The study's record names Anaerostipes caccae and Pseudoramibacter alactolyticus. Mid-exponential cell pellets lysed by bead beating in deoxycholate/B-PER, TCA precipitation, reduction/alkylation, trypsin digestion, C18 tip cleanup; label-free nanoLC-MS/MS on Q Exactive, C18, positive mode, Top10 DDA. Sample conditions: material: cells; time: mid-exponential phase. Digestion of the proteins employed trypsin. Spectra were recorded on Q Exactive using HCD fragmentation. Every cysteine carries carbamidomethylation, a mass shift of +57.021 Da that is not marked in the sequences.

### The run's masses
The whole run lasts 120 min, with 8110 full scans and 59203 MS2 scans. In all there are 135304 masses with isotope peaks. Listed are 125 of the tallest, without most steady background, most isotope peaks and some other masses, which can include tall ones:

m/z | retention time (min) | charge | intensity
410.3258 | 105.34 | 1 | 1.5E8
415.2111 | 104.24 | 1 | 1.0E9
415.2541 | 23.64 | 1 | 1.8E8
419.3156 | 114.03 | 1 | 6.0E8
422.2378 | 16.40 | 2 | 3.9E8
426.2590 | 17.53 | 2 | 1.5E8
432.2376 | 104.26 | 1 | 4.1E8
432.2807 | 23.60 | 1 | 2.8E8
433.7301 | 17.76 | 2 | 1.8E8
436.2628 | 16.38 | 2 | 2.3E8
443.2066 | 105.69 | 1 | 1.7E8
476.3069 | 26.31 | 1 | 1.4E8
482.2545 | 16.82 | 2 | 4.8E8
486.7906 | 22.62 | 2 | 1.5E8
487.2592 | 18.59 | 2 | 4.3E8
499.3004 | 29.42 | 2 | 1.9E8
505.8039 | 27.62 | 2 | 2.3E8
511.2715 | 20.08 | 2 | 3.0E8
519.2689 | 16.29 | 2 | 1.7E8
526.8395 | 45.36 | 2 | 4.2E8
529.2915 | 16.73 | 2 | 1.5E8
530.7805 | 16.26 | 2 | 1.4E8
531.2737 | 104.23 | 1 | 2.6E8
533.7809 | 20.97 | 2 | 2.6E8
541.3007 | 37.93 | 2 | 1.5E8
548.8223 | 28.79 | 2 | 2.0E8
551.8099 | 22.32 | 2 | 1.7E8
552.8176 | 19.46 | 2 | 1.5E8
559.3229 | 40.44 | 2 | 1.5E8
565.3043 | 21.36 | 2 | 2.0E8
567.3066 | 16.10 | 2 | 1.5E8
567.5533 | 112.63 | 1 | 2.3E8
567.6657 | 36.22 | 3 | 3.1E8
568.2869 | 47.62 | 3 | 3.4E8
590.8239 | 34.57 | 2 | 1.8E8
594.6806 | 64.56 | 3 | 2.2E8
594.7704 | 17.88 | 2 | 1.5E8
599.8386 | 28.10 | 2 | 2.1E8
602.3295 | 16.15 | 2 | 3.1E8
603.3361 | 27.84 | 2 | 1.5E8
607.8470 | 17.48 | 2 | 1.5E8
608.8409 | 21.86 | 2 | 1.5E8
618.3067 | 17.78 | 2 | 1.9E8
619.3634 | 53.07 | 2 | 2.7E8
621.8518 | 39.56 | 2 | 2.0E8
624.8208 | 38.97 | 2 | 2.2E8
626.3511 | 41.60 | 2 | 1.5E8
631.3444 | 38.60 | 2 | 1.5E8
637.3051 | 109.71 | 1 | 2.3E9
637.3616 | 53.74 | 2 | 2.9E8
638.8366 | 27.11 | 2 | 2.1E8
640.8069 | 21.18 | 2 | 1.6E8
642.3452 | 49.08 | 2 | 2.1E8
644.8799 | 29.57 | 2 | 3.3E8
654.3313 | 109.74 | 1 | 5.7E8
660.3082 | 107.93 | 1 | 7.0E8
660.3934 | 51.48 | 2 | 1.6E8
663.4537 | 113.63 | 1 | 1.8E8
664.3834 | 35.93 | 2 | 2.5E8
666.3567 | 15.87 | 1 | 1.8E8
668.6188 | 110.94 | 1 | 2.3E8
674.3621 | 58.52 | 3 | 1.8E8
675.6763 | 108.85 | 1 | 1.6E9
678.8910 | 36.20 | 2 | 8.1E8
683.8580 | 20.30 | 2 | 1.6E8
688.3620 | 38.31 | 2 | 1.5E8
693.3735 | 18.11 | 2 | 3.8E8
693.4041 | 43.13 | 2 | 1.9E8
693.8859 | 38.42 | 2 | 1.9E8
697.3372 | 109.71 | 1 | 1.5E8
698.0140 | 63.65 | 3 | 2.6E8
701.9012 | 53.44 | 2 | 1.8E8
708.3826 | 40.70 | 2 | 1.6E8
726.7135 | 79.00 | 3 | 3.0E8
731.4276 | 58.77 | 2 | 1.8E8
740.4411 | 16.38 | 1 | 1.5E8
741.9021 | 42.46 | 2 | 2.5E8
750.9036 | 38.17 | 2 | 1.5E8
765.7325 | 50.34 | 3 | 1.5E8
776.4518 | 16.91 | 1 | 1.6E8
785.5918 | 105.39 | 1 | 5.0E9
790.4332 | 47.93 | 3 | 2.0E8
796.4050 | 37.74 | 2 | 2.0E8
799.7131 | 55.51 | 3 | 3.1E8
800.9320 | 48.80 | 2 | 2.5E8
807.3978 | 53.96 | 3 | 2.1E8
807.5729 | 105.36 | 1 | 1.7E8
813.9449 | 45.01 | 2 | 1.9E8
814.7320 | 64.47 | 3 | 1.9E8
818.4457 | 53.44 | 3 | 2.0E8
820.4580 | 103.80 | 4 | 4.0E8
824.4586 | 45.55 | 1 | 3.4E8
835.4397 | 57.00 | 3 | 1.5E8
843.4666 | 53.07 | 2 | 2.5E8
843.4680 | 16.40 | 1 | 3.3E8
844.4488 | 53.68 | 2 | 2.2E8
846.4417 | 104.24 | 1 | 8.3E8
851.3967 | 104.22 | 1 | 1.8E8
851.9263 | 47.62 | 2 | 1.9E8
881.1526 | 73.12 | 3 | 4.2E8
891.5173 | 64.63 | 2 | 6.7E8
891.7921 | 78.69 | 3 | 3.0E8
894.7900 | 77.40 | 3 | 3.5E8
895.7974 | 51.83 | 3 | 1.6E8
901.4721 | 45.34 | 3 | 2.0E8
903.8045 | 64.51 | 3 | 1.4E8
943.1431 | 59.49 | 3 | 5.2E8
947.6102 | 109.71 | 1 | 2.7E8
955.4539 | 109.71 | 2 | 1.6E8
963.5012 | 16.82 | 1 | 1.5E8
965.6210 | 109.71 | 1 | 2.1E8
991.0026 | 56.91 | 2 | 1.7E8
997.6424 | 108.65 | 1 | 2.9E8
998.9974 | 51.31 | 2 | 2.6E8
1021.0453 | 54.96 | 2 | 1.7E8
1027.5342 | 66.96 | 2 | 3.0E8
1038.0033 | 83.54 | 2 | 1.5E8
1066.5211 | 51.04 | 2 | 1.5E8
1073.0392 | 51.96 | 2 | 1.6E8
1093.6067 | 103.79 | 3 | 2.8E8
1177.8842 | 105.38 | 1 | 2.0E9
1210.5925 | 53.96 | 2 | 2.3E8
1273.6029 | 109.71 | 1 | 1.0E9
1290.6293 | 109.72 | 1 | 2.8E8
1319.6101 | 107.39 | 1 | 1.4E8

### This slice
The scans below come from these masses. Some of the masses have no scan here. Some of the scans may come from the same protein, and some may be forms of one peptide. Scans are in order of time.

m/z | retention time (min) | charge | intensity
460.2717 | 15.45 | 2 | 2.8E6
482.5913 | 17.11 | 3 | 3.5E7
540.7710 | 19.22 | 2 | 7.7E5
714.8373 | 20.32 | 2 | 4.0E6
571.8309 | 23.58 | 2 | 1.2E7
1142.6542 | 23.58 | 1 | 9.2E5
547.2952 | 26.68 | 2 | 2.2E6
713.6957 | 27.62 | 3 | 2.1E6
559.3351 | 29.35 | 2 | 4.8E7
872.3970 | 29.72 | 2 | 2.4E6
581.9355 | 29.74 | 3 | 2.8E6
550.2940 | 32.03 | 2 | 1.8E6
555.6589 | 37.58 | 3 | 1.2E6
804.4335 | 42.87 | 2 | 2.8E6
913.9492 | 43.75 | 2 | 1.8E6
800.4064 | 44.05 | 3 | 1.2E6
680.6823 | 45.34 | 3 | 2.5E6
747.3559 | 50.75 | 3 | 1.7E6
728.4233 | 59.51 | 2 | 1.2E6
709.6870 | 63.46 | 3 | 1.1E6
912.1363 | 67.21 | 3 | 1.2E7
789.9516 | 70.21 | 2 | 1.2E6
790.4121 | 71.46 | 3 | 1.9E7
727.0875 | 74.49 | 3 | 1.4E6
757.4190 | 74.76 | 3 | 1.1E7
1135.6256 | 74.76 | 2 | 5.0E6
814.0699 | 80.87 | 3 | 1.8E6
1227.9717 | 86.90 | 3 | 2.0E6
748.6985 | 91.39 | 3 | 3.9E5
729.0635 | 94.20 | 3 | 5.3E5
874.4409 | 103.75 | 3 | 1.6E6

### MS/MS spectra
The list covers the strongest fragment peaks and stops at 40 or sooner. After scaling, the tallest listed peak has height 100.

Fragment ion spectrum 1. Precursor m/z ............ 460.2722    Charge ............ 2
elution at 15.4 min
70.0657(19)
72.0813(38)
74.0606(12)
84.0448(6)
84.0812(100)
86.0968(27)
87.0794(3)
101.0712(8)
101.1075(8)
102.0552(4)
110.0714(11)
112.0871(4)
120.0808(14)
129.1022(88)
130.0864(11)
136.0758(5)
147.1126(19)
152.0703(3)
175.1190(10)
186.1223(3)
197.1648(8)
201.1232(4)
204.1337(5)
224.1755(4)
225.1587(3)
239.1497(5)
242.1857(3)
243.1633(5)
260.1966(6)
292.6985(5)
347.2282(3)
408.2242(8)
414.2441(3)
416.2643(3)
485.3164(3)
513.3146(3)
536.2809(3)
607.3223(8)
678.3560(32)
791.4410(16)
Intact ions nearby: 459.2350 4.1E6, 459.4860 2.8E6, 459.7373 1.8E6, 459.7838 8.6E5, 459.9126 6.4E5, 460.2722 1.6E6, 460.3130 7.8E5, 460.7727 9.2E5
Fragment ions:
ion	m/z
Q-NH3 immonium	84.0448
K-NH3 immonium	84.0812
L/I immonium	86.0968
Q immonium	101.0712
a1	101.1075
F immonium	120.0808
y1-H2O	129.1022
y1-NH3	130.0864
y1	147.1126
b2-H2O	224.1755
b2-NH3	225.1587
b2	242.1857
y4	408.2242
y5	536.2809
y6	607.3223
y7	678.3560
y8	791.4410
Match: KLAAQGGFK
Confidence in the match: 98%
Alternative assignments: none in contention

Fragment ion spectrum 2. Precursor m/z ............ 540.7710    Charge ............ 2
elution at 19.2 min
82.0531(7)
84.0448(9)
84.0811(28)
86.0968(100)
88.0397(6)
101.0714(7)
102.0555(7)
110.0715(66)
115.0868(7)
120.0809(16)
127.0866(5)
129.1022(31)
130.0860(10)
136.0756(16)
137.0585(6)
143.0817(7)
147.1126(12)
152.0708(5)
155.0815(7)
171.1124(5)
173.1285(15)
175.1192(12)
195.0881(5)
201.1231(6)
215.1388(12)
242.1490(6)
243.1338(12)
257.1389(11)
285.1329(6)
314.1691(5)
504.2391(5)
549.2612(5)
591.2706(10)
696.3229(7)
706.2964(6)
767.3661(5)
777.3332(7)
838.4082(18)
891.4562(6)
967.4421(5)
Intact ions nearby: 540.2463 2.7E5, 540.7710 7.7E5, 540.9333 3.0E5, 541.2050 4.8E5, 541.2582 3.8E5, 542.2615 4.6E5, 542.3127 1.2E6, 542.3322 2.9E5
Fragment ions:
ion	m/z
E-H2O immonium	84.0448
L/I immonium	86.0968
D immonium	88.0397
E immonium	102.0555
F immonium	120.0809
y1	175.1192
a2	215.1388
b2	243.1338
b3	314.1691
y5	549.2612
y6	696.3229
y7	767.3661
y8	838.4082
y9	967.4421
Match: IEAAFGDTTR
Confidence in the match: 95%
Alternative assignments: none in contention

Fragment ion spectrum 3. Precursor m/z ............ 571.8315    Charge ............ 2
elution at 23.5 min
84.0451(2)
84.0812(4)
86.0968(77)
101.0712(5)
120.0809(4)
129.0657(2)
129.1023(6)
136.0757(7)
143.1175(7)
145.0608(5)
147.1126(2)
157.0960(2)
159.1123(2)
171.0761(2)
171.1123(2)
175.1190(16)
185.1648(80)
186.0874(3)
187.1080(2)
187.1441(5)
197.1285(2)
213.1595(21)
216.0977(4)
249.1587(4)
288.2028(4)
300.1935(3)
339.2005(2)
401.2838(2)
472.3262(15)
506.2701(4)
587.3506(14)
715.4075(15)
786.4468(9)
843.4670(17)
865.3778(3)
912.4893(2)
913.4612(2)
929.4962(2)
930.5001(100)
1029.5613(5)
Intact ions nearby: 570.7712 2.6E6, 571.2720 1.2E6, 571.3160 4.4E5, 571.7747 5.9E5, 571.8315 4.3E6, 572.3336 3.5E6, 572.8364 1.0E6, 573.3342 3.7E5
Fragment ions:
ion	m/z
Q-NH3 immonium	84.0451
L/I immonium	86.0968
Q immonium	101.0712
int GA	129.0657
int SG	145.0608
int VS-CO	159.1123
y1	175.1190
a2	185.1648
int VS	187.1080
b2	213.1595
int SGA	216.0977
y2	288.2028
b3	300.1935
b4-H2O	339.2005
y3	401.2838
y4	472.3262
y5	587.3506
y6	715.4075
y7	786.4468
y8	843.4670
y9-H2O	912.4893
y9	930.5001
y10	1029.5613
Match: LVSGAQDALIR
Confidence in the match: 99%
Alternative assignments: none in contention

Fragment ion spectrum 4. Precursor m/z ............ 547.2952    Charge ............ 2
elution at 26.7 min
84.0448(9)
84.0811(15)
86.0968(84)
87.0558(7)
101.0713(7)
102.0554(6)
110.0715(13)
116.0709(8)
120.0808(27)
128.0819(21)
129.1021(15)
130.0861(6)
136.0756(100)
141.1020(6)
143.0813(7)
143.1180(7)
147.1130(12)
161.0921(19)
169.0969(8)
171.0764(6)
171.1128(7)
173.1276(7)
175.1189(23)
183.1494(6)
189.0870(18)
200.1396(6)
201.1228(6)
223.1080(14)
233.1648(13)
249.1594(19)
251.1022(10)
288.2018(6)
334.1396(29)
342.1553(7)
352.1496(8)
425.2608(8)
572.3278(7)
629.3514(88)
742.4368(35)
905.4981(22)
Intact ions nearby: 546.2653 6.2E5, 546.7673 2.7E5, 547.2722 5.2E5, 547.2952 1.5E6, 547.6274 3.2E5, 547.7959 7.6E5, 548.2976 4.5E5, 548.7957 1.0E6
Fragment ions:
ion	m/z
L/I immonium	86.0968
H immonium	110.0715
F immonium	120.0808
Y immonium	136.0756
int IG-CO	143.1180
a2	161.0921
b2-H2O	171.0764
int IG	171.1128
y1	175.1189
b2	189.0870
int SY-CO	223.1080
int SY	251.1022
y2	288.2018
b3-H2O	334.1396
int GFH	342.1553
b3	352.1496
y3	425.2608
y4	572.3278
y5	629.3514
y6	742.4368
y7	905.4981
Match: TSYIGFHIR
Confidence in the match: 99%
Alternative assignments: none in contention

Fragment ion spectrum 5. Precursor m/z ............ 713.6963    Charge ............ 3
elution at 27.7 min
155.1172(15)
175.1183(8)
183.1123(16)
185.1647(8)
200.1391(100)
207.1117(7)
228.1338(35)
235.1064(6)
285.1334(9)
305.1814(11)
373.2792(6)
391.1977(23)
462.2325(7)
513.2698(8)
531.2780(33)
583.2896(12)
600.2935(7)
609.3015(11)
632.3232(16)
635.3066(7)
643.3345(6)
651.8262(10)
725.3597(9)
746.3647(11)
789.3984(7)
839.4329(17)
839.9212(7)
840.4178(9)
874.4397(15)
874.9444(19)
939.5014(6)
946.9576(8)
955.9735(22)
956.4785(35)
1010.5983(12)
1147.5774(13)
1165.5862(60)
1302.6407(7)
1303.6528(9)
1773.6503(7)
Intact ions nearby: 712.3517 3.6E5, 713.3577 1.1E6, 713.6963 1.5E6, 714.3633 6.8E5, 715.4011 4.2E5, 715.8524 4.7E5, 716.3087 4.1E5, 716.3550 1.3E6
Fragment ions:
ion	m/z
a2	200.1391
int YA-CO	207.1117
b2	228.1338
int YA	235.1064
int FH	285.1334
y3	305.1814
b3	391.1977
b4	462.2325
y5-H2O	513.2698
y5	531.2780
y11++	583.2896
b10++	600.2935
y6	632.3232
y12++	651.8262
y13++	725.3597
y14++	789.3984
y8	840.4178
y16++	874.4397
y16++ 13C	874.9444
y17-H2O++	946.9576
y17++	955.9735
y17++ 13C	956.4785
y11-H2O	1147.5774
y11	1165.5862
y12	1302.6407
y12 13C	1303.6528
Match: NLYAVQFHPEVAHTPEGTK as its M+1 isotope
Confidence in the match: 99%
Alternative assignments: none in contention

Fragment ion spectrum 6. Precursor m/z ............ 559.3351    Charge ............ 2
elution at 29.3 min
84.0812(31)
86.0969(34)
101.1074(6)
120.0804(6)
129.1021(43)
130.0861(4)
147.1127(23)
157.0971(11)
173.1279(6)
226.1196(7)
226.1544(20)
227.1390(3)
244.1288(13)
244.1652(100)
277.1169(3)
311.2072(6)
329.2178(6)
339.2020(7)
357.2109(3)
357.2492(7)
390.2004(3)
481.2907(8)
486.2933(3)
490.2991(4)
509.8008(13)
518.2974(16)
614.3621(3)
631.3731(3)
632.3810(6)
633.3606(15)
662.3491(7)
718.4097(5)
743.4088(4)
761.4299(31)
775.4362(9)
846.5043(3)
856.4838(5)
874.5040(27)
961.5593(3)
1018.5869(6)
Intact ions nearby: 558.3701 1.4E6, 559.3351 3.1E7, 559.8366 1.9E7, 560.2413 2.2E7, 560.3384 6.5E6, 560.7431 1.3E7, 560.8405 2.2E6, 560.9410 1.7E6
Fragment ions:
ion	m/z
K-NH3 immonium	84.0812
L/I immonium	86.0969
a1	101.1074
y1-H2O	129.1021
y1-NH3	130.0861
y1	147.1127
y2-H2O	226.1544
y2-NH3	227.1390
y2	244.1652
y6++	357.2109
int IYQI	518.2974
b6	775.4362
a7	846.5043
b7-H2O	856.4838
b7	874.5040
Match: KIYQIEVPK
Confidence in the match: 80%
Alternative assignments: none in contention

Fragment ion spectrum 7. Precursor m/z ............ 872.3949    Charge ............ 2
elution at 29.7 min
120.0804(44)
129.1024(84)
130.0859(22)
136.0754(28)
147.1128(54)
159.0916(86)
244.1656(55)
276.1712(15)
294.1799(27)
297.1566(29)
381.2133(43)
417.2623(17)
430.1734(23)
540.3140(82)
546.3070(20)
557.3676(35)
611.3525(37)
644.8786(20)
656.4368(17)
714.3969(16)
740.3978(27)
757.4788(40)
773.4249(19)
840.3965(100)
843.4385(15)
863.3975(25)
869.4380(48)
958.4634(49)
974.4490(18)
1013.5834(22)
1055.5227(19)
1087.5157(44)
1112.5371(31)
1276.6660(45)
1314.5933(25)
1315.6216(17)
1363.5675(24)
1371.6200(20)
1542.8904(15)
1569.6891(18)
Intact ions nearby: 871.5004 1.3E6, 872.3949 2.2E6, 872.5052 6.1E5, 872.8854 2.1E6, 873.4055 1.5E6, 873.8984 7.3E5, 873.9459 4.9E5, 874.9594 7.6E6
Fragment ions:
ion	m/z
y1-H2O	129.1024
y1-NH3	130.0859
y1	147.1128
W immonium	159.0916
y2	244.1656
int PAQ	297.1566
b4	430.1734
y5	540.3140
y6	611.3525
y7	740.3978
y8	869.4380
y9	1055.5227
y10	1112.5371
y12	1314.5933
y13	1371.6200
Match: ADWGSDGWEEAPAQPK
Confidence in the match: 90%
Alternative assignments: none in contention

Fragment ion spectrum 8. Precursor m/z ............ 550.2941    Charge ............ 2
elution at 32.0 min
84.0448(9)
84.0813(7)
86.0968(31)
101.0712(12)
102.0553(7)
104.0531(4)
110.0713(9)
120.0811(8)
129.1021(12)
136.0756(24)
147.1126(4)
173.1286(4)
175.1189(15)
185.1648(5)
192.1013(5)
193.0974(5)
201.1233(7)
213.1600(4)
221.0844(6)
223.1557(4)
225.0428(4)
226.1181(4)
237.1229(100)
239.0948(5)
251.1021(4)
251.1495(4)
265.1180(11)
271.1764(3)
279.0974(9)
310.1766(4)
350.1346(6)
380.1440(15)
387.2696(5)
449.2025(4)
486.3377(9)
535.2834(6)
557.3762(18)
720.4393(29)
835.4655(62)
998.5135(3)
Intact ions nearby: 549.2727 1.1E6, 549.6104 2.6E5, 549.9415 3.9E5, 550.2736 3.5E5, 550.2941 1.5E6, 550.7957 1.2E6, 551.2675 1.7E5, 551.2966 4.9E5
Fragment ions:
ion	m/z
L/I immonium	86.0968
Y immonium	136.0756
y1	175.1189
int VL-CO	185.1648
int VL	213.1600
a2	237.1229
int YD-CO	251.1021
b2	265.1180
y2-NH3	271.1764
int YD	279.0974
int DYA	350.1346
b3	380.1440
y3	387.2696
int DYAV	449.2025
y4	486.3377
y5	557.3762
y6	720.4393
y7	835.4655
Match: TYDYAVVLR
Confidence in the match: 99%
Alternative assignments: none in contention

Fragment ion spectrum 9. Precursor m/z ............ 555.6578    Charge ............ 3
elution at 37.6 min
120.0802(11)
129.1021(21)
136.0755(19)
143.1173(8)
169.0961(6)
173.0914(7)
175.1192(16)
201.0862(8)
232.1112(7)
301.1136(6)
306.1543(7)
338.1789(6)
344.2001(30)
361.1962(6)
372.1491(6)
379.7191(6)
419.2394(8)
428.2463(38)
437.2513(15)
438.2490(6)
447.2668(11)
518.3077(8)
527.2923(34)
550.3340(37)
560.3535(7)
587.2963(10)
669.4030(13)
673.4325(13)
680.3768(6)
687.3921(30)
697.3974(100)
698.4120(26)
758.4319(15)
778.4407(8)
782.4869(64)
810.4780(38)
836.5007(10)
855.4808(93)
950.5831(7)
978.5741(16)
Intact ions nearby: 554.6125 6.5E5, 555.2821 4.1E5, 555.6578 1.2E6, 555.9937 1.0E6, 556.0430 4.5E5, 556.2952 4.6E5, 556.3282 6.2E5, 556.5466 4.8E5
Fragment ions:
ion	m/z
Y immonium	136.0755
int PA	169.0961
y1	175.1192
int PAH	306.1543
y2	338.1789
y5++	344.2001
y6++	379.7191
y3-H2O	419.2394
y7++	428.2463
y3	437.2513
int PAHLV	518.3077
b5	527.2923
y4	550.3340
a7	669.4030
b7-NH3	680.3768
y5	687.3921
b7	697.3974
y6	758.4319
a8	782.4869
b8	810.4780
y7	855.4808
a10	950.5831
b10	978.5741
Match: RAGLELGIPAHLVYR
Confidence in the match: 99%
Alternative assignments: none in contention

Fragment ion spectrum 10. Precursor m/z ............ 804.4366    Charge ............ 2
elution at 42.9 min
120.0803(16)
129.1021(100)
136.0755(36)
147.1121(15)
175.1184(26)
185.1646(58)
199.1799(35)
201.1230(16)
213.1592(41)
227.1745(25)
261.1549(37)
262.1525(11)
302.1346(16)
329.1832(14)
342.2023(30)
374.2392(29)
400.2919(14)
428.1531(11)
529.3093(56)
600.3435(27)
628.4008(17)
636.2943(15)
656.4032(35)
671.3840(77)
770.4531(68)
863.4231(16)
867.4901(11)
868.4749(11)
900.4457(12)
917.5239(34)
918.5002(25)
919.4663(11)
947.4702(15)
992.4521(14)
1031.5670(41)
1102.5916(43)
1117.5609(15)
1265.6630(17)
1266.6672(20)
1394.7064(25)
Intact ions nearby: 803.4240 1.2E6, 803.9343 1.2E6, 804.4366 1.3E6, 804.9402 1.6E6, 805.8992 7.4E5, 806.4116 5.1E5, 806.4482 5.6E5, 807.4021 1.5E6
Fragment ions:
ion	m/z
F immonium	120.0803
Y immonium	136.0755
y1	175.1184
a2	185.1646
int IS	201.1230
b2	213.1592
b3	342.2023
y5	529.3093
y6	600.3435
y7	671.3840
y8	770.4531
y9	917.5239
b8-NH3	919.4663
y10	1031.5670
y11	1102.5916
y12	1265.6630
y12 13C	1266.6672
y13	1394.7064
Match: VIEYANFVAAPISGR as its M+1 isotope
Confidence in the match: 99%
Alternative assignments: none in contention

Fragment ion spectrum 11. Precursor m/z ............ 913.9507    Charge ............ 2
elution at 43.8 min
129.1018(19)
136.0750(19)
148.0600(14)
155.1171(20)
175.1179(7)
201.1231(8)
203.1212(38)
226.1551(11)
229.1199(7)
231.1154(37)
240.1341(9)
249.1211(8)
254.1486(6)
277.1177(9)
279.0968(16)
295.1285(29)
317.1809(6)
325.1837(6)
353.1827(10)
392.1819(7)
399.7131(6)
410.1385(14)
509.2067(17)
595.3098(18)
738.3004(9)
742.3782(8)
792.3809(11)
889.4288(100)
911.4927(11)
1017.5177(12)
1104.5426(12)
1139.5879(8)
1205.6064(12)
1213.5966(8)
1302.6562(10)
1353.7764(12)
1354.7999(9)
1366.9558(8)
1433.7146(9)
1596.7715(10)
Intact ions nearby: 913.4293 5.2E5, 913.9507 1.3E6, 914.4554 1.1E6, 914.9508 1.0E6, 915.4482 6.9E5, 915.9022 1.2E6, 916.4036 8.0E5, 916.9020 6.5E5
Fragment ions:
ion	m/z
Y immonium	136.0750
y1	148.0600
int DL-CO	201.1231
a2	203.1212
int KP	226.1551
int DL	229.1199
b2	231.1154
y2-H2O	277.1177
int YD	279.0968
y2	295.1285
int TSK	317.1809
int PPGT	353.1827
int YDL	392.1819
int MYD	410.1385
b4	509.2067
int PPGTIE	595.3098
y7	792.3809
y8	889.4288
y9	1017.5177
y10	1104.5426
y11	1205.6064
y13	1433.7146
y14	1596.7715
Match: VMYDLTSKPPGTIEFE
Confidence in the match: 99%
Alternative assignments: none in contention

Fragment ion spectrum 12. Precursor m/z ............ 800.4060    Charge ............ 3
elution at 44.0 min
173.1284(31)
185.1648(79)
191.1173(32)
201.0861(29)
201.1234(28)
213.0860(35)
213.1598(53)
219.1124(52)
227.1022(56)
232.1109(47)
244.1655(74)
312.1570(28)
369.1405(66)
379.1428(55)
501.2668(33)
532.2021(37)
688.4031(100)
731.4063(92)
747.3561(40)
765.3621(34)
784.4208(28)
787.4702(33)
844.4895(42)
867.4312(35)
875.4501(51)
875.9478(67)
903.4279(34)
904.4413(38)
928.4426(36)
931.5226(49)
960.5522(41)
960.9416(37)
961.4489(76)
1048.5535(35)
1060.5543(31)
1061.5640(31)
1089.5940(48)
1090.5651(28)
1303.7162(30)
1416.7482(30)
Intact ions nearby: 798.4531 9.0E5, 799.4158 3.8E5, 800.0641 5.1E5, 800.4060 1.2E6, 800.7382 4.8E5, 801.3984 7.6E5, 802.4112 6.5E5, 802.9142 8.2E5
Fragment ions:
ion	m/z
y5++	244.1655
int PDV	312.1570
y8	688.4031
b7-H2O	747.3561
b7	765.3621
y9	787.4702
y10	844.4895
y11	931.5226
y12	1060.5543
y12 13C	1061.5640
Match: YMAQGTIYPDVVESGVGSGGAVIK as its M+1 isotope
Confidence in the match: 90%
Alternative assignments: none in contention

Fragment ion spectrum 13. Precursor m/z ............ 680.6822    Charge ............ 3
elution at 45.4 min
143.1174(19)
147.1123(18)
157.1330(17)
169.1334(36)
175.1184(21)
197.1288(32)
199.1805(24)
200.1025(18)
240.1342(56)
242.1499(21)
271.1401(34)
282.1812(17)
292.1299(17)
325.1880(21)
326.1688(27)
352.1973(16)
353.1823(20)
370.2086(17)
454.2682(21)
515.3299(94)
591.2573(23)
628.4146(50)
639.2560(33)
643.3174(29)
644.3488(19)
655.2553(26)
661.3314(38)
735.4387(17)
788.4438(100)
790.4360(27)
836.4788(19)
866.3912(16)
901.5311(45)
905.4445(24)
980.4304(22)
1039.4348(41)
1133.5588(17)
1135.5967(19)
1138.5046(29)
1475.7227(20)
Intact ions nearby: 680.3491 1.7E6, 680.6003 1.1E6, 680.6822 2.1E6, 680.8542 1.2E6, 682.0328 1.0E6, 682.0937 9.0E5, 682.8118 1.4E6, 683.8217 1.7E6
Fragment ions:
ion	m/z
y1	175.1184
int LGA	242.1499
y5	515.3299
y6	628.4146
y7	788.4438
y8	901.5311
b9	1039.4348
b10	1138.5046
Match: MAETEKYDAVICLGAVIR as its M+1 isotope
Confidence in the match: 90%
Alternative assignments: none in contention

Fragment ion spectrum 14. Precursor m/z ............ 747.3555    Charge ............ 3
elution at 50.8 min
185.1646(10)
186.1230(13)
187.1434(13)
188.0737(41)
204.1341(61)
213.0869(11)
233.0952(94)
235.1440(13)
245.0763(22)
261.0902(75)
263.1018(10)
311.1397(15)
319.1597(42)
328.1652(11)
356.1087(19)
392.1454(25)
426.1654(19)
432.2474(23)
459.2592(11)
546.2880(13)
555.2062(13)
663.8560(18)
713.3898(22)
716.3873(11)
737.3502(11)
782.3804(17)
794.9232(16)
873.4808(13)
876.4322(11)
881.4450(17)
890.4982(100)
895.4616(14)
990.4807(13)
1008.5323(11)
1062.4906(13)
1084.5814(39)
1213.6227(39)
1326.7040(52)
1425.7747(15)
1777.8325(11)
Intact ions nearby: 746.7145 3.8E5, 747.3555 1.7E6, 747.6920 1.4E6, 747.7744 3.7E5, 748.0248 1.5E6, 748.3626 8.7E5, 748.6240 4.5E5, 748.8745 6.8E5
Fragment ions:
ion	m/z
y2-H2O	186.1230
y2	204.1341
a2	233.0952
int ED	245.0763
b2	261.0902
int DF	263.1018
int FY	311.1397
y3	319.1597
int EDF	392.1454
int DFY	426.1654
y4	432.2474
int PTFI	459.2592
int EDFY	555.2062
y12++	663.8560
y13++	713.3898
y14++	794.9232
y8	890.4982
y10	1084.5814
y11	1213.6227
y12	1326.7040
y13	1425.7747
Match: MEEDFYVLEGHPTFIIDGK
Confidence in the match: 99%
Alternative assignments: none in contention

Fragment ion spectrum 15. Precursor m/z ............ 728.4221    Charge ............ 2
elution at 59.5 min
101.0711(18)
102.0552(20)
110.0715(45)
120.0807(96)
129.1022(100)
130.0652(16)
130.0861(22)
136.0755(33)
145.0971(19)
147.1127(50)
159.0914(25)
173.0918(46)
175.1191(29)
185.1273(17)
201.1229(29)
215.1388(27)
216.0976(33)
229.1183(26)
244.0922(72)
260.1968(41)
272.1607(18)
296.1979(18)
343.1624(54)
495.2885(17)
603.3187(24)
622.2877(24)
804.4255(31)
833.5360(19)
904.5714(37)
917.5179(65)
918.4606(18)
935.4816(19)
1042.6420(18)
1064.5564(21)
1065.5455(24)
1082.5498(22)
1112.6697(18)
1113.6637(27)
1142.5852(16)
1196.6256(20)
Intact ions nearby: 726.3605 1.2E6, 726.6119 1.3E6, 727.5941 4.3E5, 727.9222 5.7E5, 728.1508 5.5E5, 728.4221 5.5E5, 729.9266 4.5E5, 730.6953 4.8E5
Fragment ions:
ion	m/z
E immonium	102.0552
H immonium	110.0715
F immonium	120.0807
y1-H2O	129.1022
y1-NH3	130.0861
y1	147.1127
int AI	185.1273
int LS	201.1229
a2	216.0976
b2	244.0922
y2	260.1968
b3	343.1624
b6	622.2877
y7	833.5360
y8	904.5714
b9-NH3	918.4606
b9	935.4816
b10-H2O	1064.5564
b10-NH3	1065.5455
b10	1082.5498
y10	1112.6697
y10 13C	1113.6637
Match: NEVAHAILSFILK as its M+1 isotope
Confidence in the match: 99%
Alternative assignments: none in contention

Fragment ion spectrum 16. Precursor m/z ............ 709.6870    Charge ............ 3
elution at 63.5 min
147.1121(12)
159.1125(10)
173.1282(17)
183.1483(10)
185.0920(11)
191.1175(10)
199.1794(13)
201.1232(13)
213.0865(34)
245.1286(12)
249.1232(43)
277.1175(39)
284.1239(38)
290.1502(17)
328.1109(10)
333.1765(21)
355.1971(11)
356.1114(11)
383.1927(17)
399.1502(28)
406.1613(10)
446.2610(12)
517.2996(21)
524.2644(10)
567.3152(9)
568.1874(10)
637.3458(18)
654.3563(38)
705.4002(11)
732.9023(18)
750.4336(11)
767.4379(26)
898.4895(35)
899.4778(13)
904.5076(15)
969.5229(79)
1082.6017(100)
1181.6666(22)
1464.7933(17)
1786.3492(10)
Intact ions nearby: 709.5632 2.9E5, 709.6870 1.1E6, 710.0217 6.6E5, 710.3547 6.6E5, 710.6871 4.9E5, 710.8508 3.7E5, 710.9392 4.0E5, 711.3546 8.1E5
Fragment ions:
ion	m/z
y1	147.1121
int DP-CO	185.0920
int DP	213.0865
int FE-CO	249.1232
int FE	277.1175
int PDA	284.1239
b3	290.1502
y3	333.1765
int PDAV	383.1927
int DPDA	399.1502
int FEE	406.1613
y4	446.2610
y5	517.2996
int PDAVLA	567.3152
y6	654.3563
y14++	732.9023
y7	767.4379
y8	898.4895
y9	969.5229
y10	1082.6017
y11	1181.6666
y14	1464.7933
Match: AAFEEDPDAVLAMLHALGEK
Confidence in the match: 99%
Alternative assignments: none in contention

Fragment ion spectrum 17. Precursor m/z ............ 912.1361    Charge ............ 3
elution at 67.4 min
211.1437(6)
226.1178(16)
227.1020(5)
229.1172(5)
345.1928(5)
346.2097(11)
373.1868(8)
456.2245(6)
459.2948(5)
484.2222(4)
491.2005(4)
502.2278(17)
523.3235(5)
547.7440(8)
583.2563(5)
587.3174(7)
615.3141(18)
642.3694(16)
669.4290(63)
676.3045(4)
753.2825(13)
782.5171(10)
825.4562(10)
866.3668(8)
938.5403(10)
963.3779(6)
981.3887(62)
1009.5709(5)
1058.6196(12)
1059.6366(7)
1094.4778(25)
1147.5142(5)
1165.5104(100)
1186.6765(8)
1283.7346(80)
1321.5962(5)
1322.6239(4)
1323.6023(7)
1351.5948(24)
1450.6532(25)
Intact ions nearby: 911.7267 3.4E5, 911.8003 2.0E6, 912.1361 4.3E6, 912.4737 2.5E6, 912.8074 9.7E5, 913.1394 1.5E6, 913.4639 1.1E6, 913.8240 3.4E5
Fragment ions:
ion	m/z
int IP	211.1437
int PGA	226.1178
int DI	229.1172
y3	346.2097
int PGAF	373.1868
y4	459.2948
b9++	491.2005
int PGAFE	502.2278
int PLIAQ	523.3235
b10++	547.7440
b11++	583.2563
int PGAFEI	615.3141
y12++	642.3694
y6	669.4290
b12++	676.3045
b7	753.2825
y7	782.5171
b8	866.3668
b9-H2O	963.3779
b9	981.3887
y9	1058.6196
b10	1094.4778
b11-H2O	1147.5142
b11	1165.5104
y11	1186.6765
y12	1283.7346
a12	1323.6023
b12	1351.5948
b13	1450.6532
Match: HGVNDDDIDIAWVPGAFEIPLIAQK as its M+1 isotope
Confidence in the match: 99%
Alternative assignments: none in contention

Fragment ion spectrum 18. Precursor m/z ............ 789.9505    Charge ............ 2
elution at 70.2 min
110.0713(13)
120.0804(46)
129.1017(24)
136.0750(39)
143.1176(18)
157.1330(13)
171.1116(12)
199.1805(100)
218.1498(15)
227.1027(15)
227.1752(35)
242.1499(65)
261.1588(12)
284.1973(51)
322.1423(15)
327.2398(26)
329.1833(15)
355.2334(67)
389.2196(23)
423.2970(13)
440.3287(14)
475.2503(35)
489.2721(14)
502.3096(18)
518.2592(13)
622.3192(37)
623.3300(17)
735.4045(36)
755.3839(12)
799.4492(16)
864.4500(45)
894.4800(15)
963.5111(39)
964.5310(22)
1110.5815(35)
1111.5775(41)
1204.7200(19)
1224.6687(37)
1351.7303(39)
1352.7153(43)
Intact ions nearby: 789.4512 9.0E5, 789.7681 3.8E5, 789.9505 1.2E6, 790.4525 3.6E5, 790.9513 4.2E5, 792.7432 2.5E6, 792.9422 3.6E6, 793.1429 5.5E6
Fragment ions:
ion	m/z
F immonium	120.0804
y1-H2O	129.1017
int IG-CO	143.1176
int IG	171.1116
a2	199.1805
y2	218.1498
b2	227.1752
int IGA	242.1499
int LF	261.1588
b3	284.1973
a4	327.2398
y3-H2O	329.1833
b4	355.2334
int GALF	389.2196
y5	475.2503
int LFVE	489.2721
y6	622.3192
y7	735.4045
y8	864.4500
y9	963.5111
y10	1110.5815
y10 13C	1111.5775
y13	1351.7303
Match: IIGALFVEIFGAEAK as its M+1 isotope
Confidence in the match: 99%
Alternative assignments: none in contention

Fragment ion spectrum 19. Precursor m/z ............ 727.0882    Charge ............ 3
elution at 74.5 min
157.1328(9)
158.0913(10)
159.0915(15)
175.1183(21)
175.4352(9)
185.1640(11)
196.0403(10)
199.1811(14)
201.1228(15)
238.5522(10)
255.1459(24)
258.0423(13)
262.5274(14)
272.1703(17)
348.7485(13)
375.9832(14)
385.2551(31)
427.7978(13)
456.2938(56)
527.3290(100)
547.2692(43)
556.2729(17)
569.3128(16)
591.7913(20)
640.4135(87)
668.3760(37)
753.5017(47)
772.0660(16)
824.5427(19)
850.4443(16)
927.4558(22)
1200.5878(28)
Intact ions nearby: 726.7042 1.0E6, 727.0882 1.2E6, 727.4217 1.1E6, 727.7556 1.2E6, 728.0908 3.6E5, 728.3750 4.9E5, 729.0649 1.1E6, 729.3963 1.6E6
Fragment ions:
ion	m/z
y1-NH3	158.0913
y1	175.1183
a2	199.1811
y2-NH3	255.1459
y2	272.1703
y3	385.2551
y4	456.2938
y5	527.3290
y6	640.4135
y7	753.5017
y8	824.5427
Match: LLPPLGGFVGSDTTALLAALPR
Confidence in the match: 90%
Alternative assignments: none in contention

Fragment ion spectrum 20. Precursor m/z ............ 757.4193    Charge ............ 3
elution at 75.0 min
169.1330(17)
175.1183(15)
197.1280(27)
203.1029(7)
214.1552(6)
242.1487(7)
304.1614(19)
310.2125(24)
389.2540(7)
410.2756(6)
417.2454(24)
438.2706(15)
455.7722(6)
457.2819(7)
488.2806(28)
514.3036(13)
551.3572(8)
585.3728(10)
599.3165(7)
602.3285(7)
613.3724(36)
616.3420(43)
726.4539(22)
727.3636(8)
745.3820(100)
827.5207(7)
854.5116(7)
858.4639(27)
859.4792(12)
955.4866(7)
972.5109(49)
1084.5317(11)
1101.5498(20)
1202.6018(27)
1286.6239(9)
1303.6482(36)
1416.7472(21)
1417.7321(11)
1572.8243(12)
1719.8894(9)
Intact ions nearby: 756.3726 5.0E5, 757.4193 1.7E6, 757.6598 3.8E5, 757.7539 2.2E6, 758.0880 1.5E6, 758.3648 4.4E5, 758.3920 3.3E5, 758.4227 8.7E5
Fragment ions:
ion	m/z
int PV-CO	169.1330
y1	175.1183
int PV	197.1280
int TT	203.1029
a3	214.1552
b3	242.1487
y2	304.1614
int IPV	310.2125
a5	410.2756
y3	417.2454
b5	438.2706
int PVLF	457.2819
y4	488.2806
int PVLFG	514.3036
b6	551.3572
y5-NH3	599.3165
int PVLFGV	613.3724
y5	616.3420
y6-H2O	727.3636
y6	745.3820
b9	854.5116
y7	858.4639
y8-NH3	955.4866
y8	972.5109
y9-NH3	1084.5317
y9	1101.5498
y10	1202.6018
y11-NH3	1286.6239
y11	1303.6482
y12	1416.7472
y14	1572.8243
y15	1719.8894
Match: AGIPVLFGVITTENIEQAIER
Confidence in the match: 99%
Alternative assignments: none in contention

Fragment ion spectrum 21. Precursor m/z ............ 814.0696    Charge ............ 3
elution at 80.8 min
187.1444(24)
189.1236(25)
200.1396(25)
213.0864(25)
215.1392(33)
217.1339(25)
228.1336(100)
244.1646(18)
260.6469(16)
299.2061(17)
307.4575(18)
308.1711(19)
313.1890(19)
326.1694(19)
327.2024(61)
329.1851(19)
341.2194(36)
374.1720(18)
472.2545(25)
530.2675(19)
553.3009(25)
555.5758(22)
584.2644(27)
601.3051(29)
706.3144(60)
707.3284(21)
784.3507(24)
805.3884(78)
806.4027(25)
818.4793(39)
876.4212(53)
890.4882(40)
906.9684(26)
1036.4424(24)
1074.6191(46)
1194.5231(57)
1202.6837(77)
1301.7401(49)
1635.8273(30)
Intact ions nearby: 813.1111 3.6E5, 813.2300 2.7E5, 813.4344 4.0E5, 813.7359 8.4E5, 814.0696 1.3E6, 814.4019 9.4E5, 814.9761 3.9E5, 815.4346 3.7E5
Fragment ions:
ion	m/z
y2	189.1236
int INL	341.2194
int IEM	374.1720
b7	706.3144
b15++	784.3507
b8	805.3884
b9	876.4212
b10	1036.4424
b12	1194.5231
Match: AGNKGYDVACSAIEMINLIETIG as its M+1 isotope
Confidence in the match: 85%
Alternative assignments: none in contention

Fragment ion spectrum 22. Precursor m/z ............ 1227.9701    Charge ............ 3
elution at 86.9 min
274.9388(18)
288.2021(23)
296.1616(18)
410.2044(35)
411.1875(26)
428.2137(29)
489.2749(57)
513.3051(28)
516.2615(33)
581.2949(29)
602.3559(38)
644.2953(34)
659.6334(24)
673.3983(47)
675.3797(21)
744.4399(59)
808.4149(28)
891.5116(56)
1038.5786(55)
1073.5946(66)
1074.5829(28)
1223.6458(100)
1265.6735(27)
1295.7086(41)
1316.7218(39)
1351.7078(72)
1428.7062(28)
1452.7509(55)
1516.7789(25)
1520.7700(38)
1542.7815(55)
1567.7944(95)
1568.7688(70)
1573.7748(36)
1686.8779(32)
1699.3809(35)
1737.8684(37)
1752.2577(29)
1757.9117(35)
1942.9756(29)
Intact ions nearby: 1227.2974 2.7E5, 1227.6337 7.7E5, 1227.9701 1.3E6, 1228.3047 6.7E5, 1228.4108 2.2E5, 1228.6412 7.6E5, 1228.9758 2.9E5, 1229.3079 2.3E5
Fragment ions:
ion	m/z
y2	288.2021
int ELAN	428.2137
y4	489.2749
b5	513.3051
y5	602.3559
y6	673.3983
y7	744.4399
y8	891.5116
y9	1038.5786
y11	1223.6458
y13	1351.7078
y14	1452.7509
y15	1567.7944
b14	1573.7748
b15	1686.8779
y17	1737.8684
b16	1757.9117
b18	1942.9756
Match: VAITQEADAIFREELANAGIDTGAGQFFAALSNLR as its M+2 isotope
Confidence in the match: 90%
Alternative assignments: none in contention

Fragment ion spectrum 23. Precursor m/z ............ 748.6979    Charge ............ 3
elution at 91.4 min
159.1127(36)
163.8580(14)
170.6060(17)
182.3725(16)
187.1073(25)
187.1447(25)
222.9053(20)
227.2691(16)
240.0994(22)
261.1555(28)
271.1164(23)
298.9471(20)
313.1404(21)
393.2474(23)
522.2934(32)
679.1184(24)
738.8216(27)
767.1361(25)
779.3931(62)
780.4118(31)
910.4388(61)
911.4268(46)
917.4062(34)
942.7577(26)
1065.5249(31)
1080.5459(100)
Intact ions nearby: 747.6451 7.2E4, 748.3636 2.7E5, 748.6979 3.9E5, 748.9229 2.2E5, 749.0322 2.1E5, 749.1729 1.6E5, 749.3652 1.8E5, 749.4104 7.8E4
Fragment ions:
ion	m/z
a2	159.1127
b2	187.1073
y3	393.2474
y4	522.2934
y6	779.3931
y7	910.4388
b8	917.4062
y9	1080.5459
Match: SVVNCVEEFVGIMEQEFVK as its M+1 isotope
Confidence in the match: 90%
Alternative assignments: none in contention

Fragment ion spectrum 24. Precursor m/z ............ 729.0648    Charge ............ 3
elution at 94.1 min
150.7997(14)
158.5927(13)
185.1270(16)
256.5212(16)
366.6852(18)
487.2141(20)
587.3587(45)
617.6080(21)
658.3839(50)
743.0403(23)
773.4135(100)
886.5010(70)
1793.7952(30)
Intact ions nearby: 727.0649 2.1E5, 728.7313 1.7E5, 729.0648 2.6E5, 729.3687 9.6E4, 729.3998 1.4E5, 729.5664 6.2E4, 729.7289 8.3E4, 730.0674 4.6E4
Fragment ions:
ion	m/z
int AL	185.1270
y5	587.3587
y6	658.3839
y7	773.4135
y8	886.5010
Match: GICGSGIIDAVAALLDAGLLER as its M+1 isotope
Confidence in the match: 60%
Alternative assignments: none in contention

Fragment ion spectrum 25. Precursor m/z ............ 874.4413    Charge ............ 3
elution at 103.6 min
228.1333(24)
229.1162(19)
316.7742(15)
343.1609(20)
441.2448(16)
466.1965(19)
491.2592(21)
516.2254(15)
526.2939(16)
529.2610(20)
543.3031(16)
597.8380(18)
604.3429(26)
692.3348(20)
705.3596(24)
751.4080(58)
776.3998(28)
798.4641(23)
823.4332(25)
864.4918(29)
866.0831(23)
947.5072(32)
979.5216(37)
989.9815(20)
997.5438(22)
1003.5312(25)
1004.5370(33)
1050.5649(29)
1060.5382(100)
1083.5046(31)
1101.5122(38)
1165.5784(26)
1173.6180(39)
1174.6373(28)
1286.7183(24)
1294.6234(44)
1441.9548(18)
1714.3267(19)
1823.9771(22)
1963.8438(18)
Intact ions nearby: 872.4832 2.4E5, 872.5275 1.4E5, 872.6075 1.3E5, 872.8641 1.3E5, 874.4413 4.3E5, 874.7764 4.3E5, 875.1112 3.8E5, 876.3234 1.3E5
Fragment ions:
ion	m/z
b5-NH3	466.1965
y4	491.2592
y5	604.3429
b7-H2O	692.3348
y6	751.4080
b8	823.4332
y7	864.4918
y8	979.5216
y9	1050.5649
b10-H2O	1083.5046
b10	1101.5122
y10	1165.5784
y11	1294.6234
Match: QPEGAQVIYDLLEDADIFLTNTR
Confidence in the match: 90%
Alternative assignments: none in contention

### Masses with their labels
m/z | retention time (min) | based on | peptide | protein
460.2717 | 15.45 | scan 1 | KLAAQGGFK | guaA
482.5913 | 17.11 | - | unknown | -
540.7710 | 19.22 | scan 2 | IEAAFGDTTR | CoA-transferase family III protein (E6MJ47)
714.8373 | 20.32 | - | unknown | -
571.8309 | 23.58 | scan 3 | LVSGAQDALIR | ribH
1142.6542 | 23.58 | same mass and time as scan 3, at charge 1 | LVSGAQDALIR | ribH
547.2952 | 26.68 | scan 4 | TSYIGFHIR | Uncharacterized protein (E6MGV5)
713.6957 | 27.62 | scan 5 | NLYAVQFHPEVAHTPEGTK as its M+1 isotope | guaA
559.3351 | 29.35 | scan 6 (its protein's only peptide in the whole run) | KIYQIEVPK (uncertain) | Bacterial membrane protein YfhO (E6MHF5), if the peptide is right (rests on one peptide)
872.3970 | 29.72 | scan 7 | ADWGSDGWEEAPAQPK | Uncharacterized protein (E6MGV5)
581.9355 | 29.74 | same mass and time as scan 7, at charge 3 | ADWGSDGWEEAPAQPK | Uncharacterized protein (E6MGV5)
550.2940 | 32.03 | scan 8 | TYDYAVVLR | guaA
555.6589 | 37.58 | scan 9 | RAGLELGIPAHLVYR | guaA
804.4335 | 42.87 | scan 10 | VIEYANFVAAPISGR as its M+1 isotope | CoA-transferase family III protein (E6MJ47)
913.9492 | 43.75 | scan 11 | VMYDLTSKPPGTIEFE | guaA
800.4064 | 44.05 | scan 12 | YMAQGTIYPDVVESGVGSGGAVIK as its M+1 isotope | guaA
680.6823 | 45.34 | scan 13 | MAETEKYDAVICLGAVIR as its M+1 isotope | ribH
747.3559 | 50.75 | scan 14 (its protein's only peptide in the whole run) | MEEDFYVLEGHPTFIIDGK | Cupin domain protein (E6MJ10) (rests on one peptide)
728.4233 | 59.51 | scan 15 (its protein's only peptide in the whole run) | NEVAHAILSFILK as its M+1 isotope | coaBC (rests on one peptide)
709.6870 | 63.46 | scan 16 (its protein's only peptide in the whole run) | AAFEEDPDAVLAMLHALGEK | nimA (rests on one peptide)
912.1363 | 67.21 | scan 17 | HGVNDDDIDIAWVPGAFEIPLIAQK as its M+1 isotope | ribH
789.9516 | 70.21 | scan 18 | IIGALFVEIFGAEAK as its M+1 isotope | guaA
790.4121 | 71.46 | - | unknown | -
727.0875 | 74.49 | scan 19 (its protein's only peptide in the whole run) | LLPPLGGFVGSDTTALLAALPR | 2Fe-2S iron-sulfur cluster binding domain protein (E6MEA9) (rests on one peptide)
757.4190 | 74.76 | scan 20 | AGIPVLFGVITTENIEQAIER | ribH
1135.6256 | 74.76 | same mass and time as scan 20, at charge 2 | AGIPVLFGVITTENIEQAIER | ribH
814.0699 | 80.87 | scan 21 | AGNKGYDVACSAIEMINLIETIG as its M+1 isotope | ribH
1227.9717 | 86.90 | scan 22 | VAITQEADAIFREELANAGIDTGAGQFFAALSNLR as its M+2 isotope | guaA
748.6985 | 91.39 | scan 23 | SVVNCVEEFVGIMEQEFVK as its M+1 isotope | CoA-transferase family III protein (E6MJ47)
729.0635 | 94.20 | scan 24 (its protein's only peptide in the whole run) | GICGSGIIDAVAALLDAGLLER as its M+1 isotope (uncertain) | 2Fe-2S iron-sulfur cluster binding domain protein (E6MEA9), if the peptide is right (rests on one peptide)
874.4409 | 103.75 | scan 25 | QPEGAQVIYDLLEDADIFLTNTR | CoA-transferase family III protein (E6MJ47)

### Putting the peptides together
- Scans 1, 5, 8, 9, 11, 12, 18 and 22: 8 peptides of GMP synthase [glutamine-hydrolyzing] (guaA, E6MDI1). These scans cover residues 169-187, 307-354, 390-404, 425-459, 469-477 and 514-529 of its 529 residues.
- Scans 2, 10, 23 and 25: 4 peptides of CoA-transferase family III protein (HMP0721_2032, E6MJ47). These scans cover residues 19-33, 45-54, 88-110 and 291-309 of its 409 residues.
- Scans 3, 13, 17, 20 and 21: 5 peptides of 6,7-dimethyl-8-ribityllumazine synthase (ribH, E6MEE5). These scans cover residues 30-83, 107-127 and 132-154 of its 154 residues.
- Scans 4 and 7: 2 peptides of Uncharacterized protein (HMP0721_1238, E6MGV5). These scans cover residues 55-70 and 133-141 of its 241 residues.